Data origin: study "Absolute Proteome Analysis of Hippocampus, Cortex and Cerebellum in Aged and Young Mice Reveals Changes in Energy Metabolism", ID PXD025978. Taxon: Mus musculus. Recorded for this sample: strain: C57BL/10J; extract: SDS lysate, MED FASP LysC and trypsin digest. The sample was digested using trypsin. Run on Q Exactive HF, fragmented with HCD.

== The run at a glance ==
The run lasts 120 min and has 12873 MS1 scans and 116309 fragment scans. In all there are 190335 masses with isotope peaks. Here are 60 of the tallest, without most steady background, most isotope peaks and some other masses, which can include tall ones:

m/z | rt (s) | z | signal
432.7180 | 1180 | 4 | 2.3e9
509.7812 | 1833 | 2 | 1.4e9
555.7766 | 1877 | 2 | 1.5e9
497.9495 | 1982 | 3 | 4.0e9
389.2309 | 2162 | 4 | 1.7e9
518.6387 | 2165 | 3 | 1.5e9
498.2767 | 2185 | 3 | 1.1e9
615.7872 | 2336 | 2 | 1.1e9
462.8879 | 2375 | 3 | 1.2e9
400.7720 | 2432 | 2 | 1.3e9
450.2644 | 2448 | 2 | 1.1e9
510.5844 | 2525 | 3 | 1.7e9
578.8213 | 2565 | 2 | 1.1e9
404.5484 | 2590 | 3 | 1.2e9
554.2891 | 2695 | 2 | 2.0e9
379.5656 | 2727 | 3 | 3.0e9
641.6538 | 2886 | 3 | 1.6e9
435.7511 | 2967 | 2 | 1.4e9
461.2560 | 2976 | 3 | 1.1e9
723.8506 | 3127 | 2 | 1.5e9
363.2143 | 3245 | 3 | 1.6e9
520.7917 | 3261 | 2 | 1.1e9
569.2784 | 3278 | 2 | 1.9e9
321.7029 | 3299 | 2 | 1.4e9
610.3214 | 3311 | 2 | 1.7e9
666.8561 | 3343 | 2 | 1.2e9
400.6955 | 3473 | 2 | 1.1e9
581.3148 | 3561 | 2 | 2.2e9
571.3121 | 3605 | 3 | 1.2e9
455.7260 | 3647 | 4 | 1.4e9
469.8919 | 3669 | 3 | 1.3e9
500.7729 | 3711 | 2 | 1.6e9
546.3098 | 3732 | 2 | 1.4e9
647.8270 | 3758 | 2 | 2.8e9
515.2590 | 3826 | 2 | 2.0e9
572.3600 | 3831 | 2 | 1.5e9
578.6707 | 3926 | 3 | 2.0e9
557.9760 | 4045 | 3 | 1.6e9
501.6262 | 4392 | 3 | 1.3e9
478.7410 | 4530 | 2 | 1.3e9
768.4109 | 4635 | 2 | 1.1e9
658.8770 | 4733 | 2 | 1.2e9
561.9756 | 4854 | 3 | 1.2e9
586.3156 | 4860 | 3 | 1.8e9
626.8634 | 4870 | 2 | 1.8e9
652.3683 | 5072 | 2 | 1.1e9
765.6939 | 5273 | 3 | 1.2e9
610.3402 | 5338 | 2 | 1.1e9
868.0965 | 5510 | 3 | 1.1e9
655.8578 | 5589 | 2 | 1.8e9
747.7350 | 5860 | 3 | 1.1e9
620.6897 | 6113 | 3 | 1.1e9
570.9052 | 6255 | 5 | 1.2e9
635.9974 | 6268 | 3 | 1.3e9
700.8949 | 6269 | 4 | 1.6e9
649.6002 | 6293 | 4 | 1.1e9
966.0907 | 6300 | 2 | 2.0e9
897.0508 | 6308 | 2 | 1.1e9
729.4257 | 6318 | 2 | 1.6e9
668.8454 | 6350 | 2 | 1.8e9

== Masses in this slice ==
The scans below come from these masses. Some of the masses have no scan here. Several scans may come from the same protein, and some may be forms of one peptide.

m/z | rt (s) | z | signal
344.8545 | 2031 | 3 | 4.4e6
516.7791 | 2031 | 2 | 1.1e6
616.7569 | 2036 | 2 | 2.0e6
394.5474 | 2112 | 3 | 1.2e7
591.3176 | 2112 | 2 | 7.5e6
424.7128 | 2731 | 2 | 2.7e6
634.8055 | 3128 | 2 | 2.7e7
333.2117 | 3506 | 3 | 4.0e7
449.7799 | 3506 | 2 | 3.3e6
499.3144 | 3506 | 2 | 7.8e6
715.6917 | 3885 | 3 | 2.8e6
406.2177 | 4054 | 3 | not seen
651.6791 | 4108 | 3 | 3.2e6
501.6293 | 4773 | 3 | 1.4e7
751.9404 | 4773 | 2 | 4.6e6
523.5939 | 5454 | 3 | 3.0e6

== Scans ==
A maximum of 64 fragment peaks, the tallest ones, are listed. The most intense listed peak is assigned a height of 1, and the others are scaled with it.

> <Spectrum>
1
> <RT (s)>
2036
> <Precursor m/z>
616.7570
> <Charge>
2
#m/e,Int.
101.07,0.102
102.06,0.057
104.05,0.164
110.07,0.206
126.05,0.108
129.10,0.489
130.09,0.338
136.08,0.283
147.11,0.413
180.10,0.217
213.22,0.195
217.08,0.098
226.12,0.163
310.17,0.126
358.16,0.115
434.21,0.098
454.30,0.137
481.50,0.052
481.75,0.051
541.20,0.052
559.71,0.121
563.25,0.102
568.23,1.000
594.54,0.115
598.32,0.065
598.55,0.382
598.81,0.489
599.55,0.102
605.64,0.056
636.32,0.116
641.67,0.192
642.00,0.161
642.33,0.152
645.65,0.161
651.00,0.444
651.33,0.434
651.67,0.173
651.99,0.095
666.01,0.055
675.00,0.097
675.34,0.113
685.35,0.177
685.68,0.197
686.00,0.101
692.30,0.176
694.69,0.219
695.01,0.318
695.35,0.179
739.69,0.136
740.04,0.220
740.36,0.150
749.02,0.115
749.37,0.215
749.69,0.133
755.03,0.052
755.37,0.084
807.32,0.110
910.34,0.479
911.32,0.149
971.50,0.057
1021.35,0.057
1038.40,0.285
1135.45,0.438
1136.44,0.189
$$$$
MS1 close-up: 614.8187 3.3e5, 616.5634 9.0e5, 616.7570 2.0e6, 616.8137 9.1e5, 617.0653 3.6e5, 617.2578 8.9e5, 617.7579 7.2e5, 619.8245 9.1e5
ID: PPQCDEEVCGR (prob. 0.99)
Protein: Prostamide/prostaglandin F synthase (Prxl2b, Q9DB60)
Annotation: y4 at 434.21; y5 +E at 563.25; y6 +E at 692.30; y7 +D at 807.32; y8 +C at 910.34; y9 +Q at 1038.40; y10 +P at 1135.45; y10 2+ at 568.23; b5 at 541.20; y10-NH3 2+ at 559.71; int(EEV) at 358.16; immonium Q at 101.07; immonium E at 102.06

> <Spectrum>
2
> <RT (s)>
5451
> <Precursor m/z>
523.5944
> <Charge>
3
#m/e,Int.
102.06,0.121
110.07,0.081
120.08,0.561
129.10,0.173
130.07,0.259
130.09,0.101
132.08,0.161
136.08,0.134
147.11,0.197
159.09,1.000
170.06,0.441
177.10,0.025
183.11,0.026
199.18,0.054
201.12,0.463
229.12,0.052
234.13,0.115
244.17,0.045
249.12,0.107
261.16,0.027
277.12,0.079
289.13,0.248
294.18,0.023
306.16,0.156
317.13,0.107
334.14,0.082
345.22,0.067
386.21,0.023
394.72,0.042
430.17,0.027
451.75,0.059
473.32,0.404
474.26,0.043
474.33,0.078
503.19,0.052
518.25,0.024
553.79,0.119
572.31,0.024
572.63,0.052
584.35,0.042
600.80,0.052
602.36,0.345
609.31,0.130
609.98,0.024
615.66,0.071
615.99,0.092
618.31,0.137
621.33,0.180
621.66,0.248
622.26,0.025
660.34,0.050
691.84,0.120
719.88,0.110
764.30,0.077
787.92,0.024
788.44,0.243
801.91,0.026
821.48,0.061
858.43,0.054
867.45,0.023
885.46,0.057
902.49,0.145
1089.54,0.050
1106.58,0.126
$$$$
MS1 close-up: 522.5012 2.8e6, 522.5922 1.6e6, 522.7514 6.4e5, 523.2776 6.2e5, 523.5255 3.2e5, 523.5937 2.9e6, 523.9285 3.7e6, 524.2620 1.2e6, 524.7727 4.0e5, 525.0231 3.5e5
ID: WFEGFNWEGLRK (prob. 0.99)
Protein: cGMP-dependent protein kinase 1 (Prkg1, P0C605)
Annotation: y1 +K at 147.11; y4 +GLR at 473.32; y5 +E at 602.36; y6 +W at 788.44; y6 2+ at 394.72; y7 +N at 902.49; y7 2+ at 451.75; y9 +GF at 1106.58; y9 2+ at 553.79; y10 2+ +E at 618.31; y11 2+ +F at 691.84; y1-H2O at 129.10; y1-NH3 at 130.09; y5-H2O at 584.35; y6-NH3 2+ at 386.21; y7-NH3 at 885.46; y9-NH3 at 1089.54; y10-H2O 2+ at 609.31; b6-NH3 at 764.30; a2 at 306.16; int(FE-CO) at 249.12; int(FE) at 277.12; int(FEG) at 334.14; int(NWE) at 430.17; immonium E at 102.06; immonium F at 120.08; immonium W at 159.09

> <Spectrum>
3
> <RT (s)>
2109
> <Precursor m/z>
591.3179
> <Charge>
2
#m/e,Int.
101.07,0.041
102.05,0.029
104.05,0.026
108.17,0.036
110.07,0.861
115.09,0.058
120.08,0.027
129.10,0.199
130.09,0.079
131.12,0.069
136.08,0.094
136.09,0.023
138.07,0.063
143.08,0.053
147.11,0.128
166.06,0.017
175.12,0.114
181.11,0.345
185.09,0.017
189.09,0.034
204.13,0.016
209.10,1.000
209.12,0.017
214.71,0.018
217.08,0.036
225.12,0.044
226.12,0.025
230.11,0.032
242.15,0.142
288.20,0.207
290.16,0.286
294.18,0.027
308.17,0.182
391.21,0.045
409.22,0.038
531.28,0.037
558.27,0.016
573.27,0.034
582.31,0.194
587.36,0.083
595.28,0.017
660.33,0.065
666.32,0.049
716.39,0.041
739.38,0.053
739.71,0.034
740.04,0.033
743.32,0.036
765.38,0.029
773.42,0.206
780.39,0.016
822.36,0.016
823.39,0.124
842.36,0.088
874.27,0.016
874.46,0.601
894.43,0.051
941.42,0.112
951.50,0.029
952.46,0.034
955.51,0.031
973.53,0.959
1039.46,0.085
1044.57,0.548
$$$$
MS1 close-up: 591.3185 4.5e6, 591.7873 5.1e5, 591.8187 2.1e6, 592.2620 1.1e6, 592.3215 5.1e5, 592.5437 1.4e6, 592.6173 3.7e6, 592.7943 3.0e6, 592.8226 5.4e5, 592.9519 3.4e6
ID: HAVTGEAVELR (prob. 0.99)
Protein: Prostamide/prostaglandin F synthase (Prxl2b, Q9DB60)
Annotation: y1 +R at 175.12; y2 +L at 288.20; y5 +AVE at 587.36; y5 2+ at 294.18; y6 +E at 716.39; y7 +G at 773.42; y8 +T at 874.46; y9 +V at 973.53; y10 +A at 1044.57; b2 +HA at 209.10; b3 +V at 308.17; b4 +T at 409.22; b6 +GE at 595.28; b7 +A at 666.32; b8 +V at 765.38; b9 +E at 894.43; b3-H2O at 290.16; b4-H2O at 391.21; a2 at 181.11; precursor-H2O 2+ at 582.31; immonium E at 102.05; immonium H at 110.07

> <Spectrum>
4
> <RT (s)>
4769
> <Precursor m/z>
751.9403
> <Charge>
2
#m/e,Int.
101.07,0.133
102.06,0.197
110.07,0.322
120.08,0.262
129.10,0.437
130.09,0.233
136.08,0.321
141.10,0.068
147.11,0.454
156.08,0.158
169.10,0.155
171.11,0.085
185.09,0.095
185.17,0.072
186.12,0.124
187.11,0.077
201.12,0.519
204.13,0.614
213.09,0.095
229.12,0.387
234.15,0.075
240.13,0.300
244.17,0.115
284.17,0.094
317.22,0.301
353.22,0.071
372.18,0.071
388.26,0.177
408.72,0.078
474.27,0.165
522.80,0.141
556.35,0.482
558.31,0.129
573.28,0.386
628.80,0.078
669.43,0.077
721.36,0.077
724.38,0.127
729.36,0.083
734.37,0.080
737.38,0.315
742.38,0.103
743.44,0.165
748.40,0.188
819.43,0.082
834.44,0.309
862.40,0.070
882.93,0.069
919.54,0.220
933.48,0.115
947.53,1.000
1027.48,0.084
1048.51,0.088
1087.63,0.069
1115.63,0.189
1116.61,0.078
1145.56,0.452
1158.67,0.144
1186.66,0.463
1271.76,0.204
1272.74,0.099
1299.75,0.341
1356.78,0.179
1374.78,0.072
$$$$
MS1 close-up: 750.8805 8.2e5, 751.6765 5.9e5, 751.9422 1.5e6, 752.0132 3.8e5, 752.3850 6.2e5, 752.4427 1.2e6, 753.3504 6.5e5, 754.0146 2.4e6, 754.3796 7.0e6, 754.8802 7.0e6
ID: RYNSLSILPAALGK (prob. 0.99)
Protein: Prostamide/prostaglandin F synthase (Prxl2b, Q9DB60)
Annotation: y1 +K at 147.11; y2 +G at 204.13; y3 +L at 317.22; y4 +A at 388.26; y6 +PA at 556.35; y7 +L at 669.43; b6 at 721.36; b7 +I at 834.44; b8 +L at 947.53; b8 2+ at 474.27; b9 2+ +P at 522.80; b10 +A at 1115.63; b10 2+ at 558.31; b11 +A at 1186.66; b12 +L at 1299.75; b13 +G at 1356.78; y1-H2O at 129.10; y1-NH3 at 130.09; y2-H2O at 186.12; y2-NH3 at 187.11; b7-H2O 2+ at 408.72; a8 at 919.54; a10 at 1087.63; a11 at 1158.67; int(PA-CO) at 141.10; int(PA) at 169.10; int(LG) at 171.11; int(SL) at 201.12; int(PAA) at 240.13; int(LPAA) at 353.22; immonium Y at 136.08

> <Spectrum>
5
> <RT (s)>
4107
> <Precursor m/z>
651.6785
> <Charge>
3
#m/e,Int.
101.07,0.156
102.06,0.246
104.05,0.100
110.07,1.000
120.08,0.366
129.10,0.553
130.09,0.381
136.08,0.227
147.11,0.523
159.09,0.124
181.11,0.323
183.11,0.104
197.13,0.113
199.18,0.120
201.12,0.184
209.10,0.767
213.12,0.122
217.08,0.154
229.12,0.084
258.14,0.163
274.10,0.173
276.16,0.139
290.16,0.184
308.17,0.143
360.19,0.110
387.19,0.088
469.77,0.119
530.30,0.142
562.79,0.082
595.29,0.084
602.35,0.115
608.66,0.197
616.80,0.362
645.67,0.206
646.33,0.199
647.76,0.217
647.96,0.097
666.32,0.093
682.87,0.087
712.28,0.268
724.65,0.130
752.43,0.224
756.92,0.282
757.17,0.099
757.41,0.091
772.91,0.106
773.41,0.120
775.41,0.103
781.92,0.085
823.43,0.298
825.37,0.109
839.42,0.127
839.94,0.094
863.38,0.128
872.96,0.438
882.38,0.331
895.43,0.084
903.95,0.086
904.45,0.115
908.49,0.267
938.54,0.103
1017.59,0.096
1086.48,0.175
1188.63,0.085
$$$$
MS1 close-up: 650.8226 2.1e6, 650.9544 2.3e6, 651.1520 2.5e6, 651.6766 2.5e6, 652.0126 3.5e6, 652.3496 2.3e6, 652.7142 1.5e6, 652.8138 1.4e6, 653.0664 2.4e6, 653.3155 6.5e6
Compared with scan 3, the neutral mass is about 771.39 Da heavier. Shared peaks include that scan's b2, b3 and b7.
ID: HAVTGEAVELRSLWQEK (prob. 0.99)
Protein: Prostamide/prostaglandin F synthase (Prxl2b, Q9DB60)
Annotation: y1 +K at 147.11; y2 +E at 276.16; y8 2+ at 530.30; y9 +E at 1188.63; y13 2+ at 772.91; y14 2+ +T at 823.43; y15 2+ +V at 872.96; y16 2+ +A at 908.49; b2 +HA at 209.10; b3 +V at 308.17; b7 at 666.32; b14 2+ at 775.41; y1-H2O at 129.10; y1-NH3 at 130.09; y2-H2O at 258.14; y3-NH3 at 387.19; b3-H2O at 290.16; a2 at 181.11; precursor-H2O 3+ at 645.67; int(VT-H2O) at 183.11; int(VT) at 201.12; int(VE) at 229.12; immonium Q at 101.07; immonium E at 102.06; immonium H at 110.07; immonium W at 159.09; y13 2+ isotope at 773.41

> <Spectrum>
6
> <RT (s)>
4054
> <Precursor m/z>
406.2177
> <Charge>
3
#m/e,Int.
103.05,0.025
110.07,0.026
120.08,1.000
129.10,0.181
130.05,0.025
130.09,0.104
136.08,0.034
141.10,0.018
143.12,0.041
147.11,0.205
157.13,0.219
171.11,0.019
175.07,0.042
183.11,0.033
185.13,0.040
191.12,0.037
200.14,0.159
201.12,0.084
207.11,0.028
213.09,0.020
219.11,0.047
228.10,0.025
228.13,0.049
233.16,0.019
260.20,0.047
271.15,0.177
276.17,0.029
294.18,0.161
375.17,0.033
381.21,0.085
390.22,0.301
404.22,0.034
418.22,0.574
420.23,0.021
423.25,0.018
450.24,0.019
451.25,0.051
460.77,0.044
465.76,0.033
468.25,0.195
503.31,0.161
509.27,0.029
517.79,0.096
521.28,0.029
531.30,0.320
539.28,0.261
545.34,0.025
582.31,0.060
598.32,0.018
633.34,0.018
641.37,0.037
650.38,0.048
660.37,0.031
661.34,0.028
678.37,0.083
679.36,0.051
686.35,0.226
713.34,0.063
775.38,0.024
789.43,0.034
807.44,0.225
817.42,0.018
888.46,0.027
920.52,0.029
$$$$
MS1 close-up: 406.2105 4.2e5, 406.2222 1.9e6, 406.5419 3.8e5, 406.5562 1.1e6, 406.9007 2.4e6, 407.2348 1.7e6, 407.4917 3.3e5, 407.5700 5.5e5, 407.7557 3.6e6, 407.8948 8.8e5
ID: RNFLFASSFK (prob. 0.90)
Protein: Leucine-rich glioma-inactivated protein 1 (Lgi1, Q9JIA1)
Annotation: y1 +K at 147.11; y2 +F at 294.18; y3 +S at 381.21; y4 +S at 468.25; y5 +A at 539.28; y6 +F at 686.35; b2 +RN at 271.15; b3 +F at 418.22; b4 +L at 531.30; b5 +F at 678.37; y1-H2O at 129.10; y1-NH3 at 130.09; y2-H2O at 276.17; y4-H2O at 450.24; y5-H2O at 521.28; b5-H2O at 660.37; a3 at 390.22; a4 at 503.31; a5 at 650.38; int(SS) at 175.07; int(FA-CO) at 191.12; int(FA) at 219.11; immonium F at 120.08

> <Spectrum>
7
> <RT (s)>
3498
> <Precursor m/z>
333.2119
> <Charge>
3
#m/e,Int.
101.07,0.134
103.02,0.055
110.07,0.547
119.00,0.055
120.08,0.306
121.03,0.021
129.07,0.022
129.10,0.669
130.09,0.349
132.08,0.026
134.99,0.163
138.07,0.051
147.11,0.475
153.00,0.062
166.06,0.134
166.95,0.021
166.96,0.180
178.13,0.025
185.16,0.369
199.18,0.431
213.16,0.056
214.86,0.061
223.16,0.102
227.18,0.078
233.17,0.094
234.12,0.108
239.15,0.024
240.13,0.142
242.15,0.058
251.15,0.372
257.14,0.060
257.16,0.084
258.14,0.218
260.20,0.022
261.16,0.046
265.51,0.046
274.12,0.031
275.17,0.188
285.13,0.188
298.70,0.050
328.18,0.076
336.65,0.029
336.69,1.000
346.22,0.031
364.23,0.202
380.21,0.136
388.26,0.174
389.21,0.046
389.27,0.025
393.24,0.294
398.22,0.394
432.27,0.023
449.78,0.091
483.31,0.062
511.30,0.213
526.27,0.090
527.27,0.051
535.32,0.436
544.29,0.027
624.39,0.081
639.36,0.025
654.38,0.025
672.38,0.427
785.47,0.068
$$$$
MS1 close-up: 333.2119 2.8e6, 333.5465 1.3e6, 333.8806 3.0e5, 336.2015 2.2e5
ID: VLLHFIQK (prob. 0.99)
Protein: Prostamide/prostaglandin F synthase (Prxl2b, Q9DB60)
Annotation: y1 +K at 147.11; y2 +Q at 275.17; y3 +I at 388.26; y4 +F at 535.32; y5 +H at 672.38; y5 2+ at 336.69; y6 +L at 785.47; y6 2+ at 393.24; y7 2+ +L at 449.78; b2 +VL at 213.16; y1-H2O at 129.10; y1-NH3 at 130.09; y2-H2O at 257.16; y2-NH3 at 258.14; y5-NH3 2+ at 328.18; a2 at 185.16; int(LL-CO) at 199.18; int(LH-CO) at 223.16; int(LL) at 227.18; int(FI-CO) at 233.17; int(IQ) at 242.15; int(LH) at 251.15; int(HF-CO) at 257.14; int(FI) at 261.16; int(HF) at 285.13; int(LLH) at 364.23; int(LHF) at 398.22; int(LLHF) at 511.30; int(HFIQ) at 526.27; immonium Q at 101.07; immonium H at 110.07; immonium F at 120.08

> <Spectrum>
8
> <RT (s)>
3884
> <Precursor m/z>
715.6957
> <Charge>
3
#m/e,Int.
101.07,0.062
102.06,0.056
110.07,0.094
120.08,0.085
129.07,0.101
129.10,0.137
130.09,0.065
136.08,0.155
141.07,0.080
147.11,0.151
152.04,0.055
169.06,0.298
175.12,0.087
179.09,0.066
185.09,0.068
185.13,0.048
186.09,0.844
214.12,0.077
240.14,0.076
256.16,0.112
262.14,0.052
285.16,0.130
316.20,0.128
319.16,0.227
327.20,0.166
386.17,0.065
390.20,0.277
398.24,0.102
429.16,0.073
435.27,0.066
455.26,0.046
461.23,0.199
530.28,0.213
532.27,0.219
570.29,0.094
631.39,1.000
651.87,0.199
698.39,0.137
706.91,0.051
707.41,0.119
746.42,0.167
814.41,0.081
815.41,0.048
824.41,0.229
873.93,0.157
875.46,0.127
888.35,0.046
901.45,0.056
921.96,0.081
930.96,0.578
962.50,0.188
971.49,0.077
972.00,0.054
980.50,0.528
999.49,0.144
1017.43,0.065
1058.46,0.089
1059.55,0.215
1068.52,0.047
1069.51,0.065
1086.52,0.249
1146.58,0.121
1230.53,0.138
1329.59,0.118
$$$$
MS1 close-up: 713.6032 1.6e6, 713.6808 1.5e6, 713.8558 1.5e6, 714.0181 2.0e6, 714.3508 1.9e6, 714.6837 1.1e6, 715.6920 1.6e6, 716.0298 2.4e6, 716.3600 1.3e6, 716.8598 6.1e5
ID: GQVNVTREDSPSEDPVFLR (prob. 0.99)
Protein: cGMP-dependent protein kinase 1 (Prkg1, P0C605)
Annotation: y1 +R at 175.12; y3 +FL at 435.27; y5 +PV at 631.39; y5 2+ at 316.20; y6 +D at 746.42; y7 +E at 875.46; y8 +S at 962.50; y9 +P at 1059.55; y9 2+ at 530.28; y10 +S at 1146.58; y14 2+ at 824.41; y15 2+ +V at 873.93; y16 2+ +N at 930.96; y17 2+ +V at 980.50; b2 +GQ at 186.09; b3 +V at 285.16; b9 at 999.49; b10 +S at 1086.52; y14-H2O 2+ at 815.41; y16-H2O 2+ at 921.96; y17-H2O 2+ at 971.49; b2-NH3 at 169.06; b10-H2O at 1068.52; int(SP) at 185.09; int(VN) at 214.12; int(EDSP) at 429.16; immonium Q at 101.07; immonium E at 102.06; immonium F at 120.08

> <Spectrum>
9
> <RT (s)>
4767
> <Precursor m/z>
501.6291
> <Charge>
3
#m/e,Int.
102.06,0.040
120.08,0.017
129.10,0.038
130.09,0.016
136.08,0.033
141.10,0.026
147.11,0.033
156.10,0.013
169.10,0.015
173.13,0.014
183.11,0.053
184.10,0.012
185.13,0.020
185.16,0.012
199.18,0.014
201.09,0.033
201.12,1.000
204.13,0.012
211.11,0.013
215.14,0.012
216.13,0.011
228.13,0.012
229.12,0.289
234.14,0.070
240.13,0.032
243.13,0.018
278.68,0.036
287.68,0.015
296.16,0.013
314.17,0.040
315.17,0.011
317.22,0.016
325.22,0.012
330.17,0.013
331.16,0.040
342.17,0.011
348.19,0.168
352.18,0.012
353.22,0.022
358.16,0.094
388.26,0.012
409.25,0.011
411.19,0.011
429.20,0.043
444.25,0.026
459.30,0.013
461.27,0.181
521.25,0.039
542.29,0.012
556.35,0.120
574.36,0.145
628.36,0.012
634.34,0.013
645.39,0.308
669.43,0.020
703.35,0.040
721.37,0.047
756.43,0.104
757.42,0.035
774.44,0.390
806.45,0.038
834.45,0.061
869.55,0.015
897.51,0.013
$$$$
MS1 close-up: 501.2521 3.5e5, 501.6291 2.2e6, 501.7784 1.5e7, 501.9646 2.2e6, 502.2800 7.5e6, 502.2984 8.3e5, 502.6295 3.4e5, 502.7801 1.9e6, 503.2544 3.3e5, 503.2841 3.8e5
The same neutral mass as scan 4, in a different charge state and at about the same time. Recurring here: that scan's b6, b7, y1, y2, y3, y4, y6 and y7.
ID: RYNSLSILPAALGK (prob. 0.90)
Protein: Prostamide/prostaglandin F synthase (Prxl2b, Q9DB60)
Annotation: y1 +K at 147.11; y2 +G at 204.13; y3 +L at 317.22; y4 +A at 388.26; y5 +A at 459.30; y6 +P at 556.35; y6 2+ at 278.68; y7 +L at 669.43; y9 +SI at 869.55; b4 at 521.25; b5 +L at 634.34; b6 +S at 721.37; b7 +I at 834.45; y1-H2O at 129.10; y1-NH3 at 130.09; b6-H2O at 703.35; b6-H2O 2+ at 352.18; a7 at 806.45; immonium Y at 136.08

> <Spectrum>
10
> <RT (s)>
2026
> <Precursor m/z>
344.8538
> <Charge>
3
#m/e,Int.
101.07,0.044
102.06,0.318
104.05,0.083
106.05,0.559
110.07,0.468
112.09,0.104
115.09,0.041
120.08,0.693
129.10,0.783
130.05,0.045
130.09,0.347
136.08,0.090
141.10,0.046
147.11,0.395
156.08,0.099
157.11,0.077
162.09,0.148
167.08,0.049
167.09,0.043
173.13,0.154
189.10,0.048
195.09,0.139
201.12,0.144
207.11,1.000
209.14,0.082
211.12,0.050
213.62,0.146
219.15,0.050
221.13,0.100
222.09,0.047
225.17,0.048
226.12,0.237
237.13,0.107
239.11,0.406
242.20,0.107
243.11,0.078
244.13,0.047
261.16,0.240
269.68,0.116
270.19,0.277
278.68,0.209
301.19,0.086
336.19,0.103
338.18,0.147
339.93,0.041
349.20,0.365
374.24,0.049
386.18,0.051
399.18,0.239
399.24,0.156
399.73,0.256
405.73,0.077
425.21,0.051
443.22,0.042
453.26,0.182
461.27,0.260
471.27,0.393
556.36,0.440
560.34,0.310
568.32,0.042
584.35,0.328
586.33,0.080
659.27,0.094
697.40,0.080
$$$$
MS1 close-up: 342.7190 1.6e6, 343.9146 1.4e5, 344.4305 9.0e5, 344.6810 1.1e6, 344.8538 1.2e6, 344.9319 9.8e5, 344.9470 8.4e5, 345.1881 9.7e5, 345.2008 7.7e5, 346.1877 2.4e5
ID: SFTHVSINK (prob. 0.99)
Protein: Leucine-rich glioma-inactivated protein 1 (Lgi1, Q9JIA1)
Annotation: y1 +K at 147.11; y2 +N at 261.16; y3 +I at 374.24; y4 +S at 461.27; y5 +V at 560.34; y6 +H at 697.40; y6 2+ at 349.20; y7 2+ +T at 399.73; y1-H2O at 129.10; y1-NH3 at 130.09; y2-NH3 at 244.13; a2 at 207.11; int(THV) at 338.18; int(FTH) at 386.18; immonium H at 110.07; immonium F at 120.08

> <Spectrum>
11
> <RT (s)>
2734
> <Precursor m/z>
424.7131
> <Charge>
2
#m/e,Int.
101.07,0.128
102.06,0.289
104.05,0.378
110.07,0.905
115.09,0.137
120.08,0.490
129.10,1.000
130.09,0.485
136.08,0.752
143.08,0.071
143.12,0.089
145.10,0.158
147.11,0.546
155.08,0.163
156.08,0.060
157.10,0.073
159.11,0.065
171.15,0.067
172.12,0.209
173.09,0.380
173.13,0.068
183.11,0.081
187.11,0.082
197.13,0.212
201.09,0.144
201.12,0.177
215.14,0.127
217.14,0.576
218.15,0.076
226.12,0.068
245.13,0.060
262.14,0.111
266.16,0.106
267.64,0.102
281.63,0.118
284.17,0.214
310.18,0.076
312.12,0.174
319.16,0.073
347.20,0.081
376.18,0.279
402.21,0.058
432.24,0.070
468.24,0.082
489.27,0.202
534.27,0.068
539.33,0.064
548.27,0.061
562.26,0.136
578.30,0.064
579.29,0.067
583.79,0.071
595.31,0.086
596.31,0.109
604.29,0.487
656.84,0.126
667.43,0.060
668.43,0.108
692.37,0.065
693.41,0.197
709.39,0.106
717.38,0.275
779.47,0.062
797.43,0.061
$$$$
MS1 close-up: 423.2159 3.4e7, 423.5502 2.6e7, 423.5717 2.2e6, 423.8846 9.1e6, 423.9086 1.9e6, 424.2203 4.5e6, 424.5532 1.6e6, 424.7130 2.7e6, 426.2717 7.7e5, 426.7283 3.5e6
ID: MLDIGGDK (prob. 0.99)
Protein: Electroneutral sodium bicarbonate exchanger 1 (Slc4a8, Q8JZR6)
Annotation: y1 +K at 147.11; y2 +D at 262.14; y3 +G at 319.16; y4 +G at 376.18; y5 +I at 489.27; y6 +D at 604.29; y7 +L at 717.38; b2 +ML at 245.13; y1-H2O at 129.10; y1-NH3 at 130.09; a2 at 217.14; immonium M at 104.05

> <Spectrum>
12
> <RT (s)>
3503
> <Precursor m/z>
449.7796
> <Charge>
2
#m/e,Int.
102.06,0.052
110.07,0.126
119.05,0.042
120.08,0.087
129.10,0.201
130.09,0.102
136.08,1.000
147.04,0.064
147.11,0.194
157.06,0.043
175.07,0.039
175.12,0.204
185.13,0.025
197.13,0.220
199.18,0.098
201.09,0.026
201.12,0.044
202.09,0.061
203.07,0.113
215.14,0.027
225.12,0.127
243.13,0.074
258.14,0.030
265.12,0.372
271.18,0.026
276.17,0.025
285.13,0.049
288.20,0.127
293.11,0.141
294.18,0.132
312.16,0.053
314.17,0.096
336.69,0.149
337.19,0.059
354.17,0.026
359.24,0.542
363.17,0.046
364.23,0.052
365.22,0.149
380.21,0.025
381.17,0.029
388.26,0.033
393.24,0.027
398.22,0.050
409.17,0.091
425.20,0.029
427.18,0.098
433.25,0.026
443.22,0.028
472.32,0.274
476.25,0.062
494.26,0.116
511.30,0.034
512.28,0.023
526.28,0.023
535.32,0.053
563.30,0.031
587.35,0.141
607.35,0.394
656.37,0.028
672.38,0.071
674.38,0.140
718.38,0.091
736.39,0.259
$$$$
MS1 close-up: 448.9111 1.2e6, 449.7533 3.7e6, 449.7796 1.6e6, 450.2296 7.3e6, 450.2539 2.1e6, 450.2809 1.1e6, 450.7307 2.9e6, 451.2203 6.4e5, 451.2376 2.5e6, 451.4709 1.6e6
Compared with scan 7, this peptide measures about 99.07 Da lighter. The two peak together, so the shorter may have broken off the longer in the ion source. The peaks in common include scan 7's y1, y3, y4, y5, y5 2+ and y6 2+.
ID: LLHFIQK (prob. 0.75)
Protein: Prostamide/prostaglandin F synthase (Prxl2b, Q9DB60) (or a close relative), if the peptide is right
Annotation: y1 +K at 147.11; y3 +IQ at 388.26; y4 +F at 535.32; y5 +H at 672.38; y5 2+ at 336.69; y6 2+ +L at 393.24; b3 +LLH at 364.23; b4 +F at 511.30; y1-H2O at 129.10; y1-NH3 at 130.09; y2-NH3 at 258.14; a2 at 199.18; immonium H at 110.07; immonium F at 120.08

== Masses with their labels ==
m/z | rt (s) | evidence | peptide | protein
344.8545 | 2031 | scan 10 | SFTHVSINK | Lgi1
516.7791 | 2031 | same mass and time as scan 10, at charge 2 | SFTHVSINK | Lgi1
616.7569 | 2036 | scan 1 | PPQCDEEVCGR | Prxl2b
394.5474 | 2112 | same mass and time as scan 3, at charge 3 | HAVTGEAVELR | Prxl2b
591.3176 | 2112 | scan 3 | HAVTGEAVELR | Prxl2b
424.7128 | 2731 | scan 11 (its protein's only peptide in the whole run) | MLDIGGDK | Slc4a8 (rests on one peptide)
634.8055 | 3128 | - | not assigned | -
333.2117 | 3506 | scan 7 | VLLHFIQK | Prxl2b
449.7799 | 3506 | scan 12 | LLHFIQK (uncertain) | Prxl2b (or a close relative), if the peptide is right
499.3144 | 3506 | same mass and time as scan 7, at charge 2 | VLLHFIQK | Prxl2b
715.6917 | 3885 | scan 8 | GQVNVTREDSPSEDPVFLR | Prkg1
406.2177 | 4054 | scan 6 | RNFLFASSFK | Lgi1
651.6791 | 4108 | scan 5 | HAVTGEAVELRSLWQEK | Prxl2b
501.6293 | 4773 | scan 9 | RYNSLSILPAALGK | Prxl2b
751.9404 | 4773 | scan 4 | RYNSLSILPAALGK | Prxl2b
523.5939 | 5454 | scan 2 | WFEGFNWEGLRK | Prkg1

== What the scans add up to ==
- Scans 1, 3, 4, 5, 7 and 9: 5 peptides of Prostamide/prostaglandin F synthase (Prxl2b, Q9DB60). These scans cover residues 16-32, 107-120, 158-165 and 191-201 of its 201 residues. Scan 12 may belong here too.
- Scans 2 and 8: 2 peptides of cGMP-dependent protein kinase 1 (Prkg1, P0C605). These scans cover residues 264-282 and 618-629 of its 671 residues.
- Scans 6 and 10: 2 peptides of Leucine-rich glioma-inactivated protein 1 (Lgi1, Q9JIA1). These scans cover residues 524-542 of its 557 residues.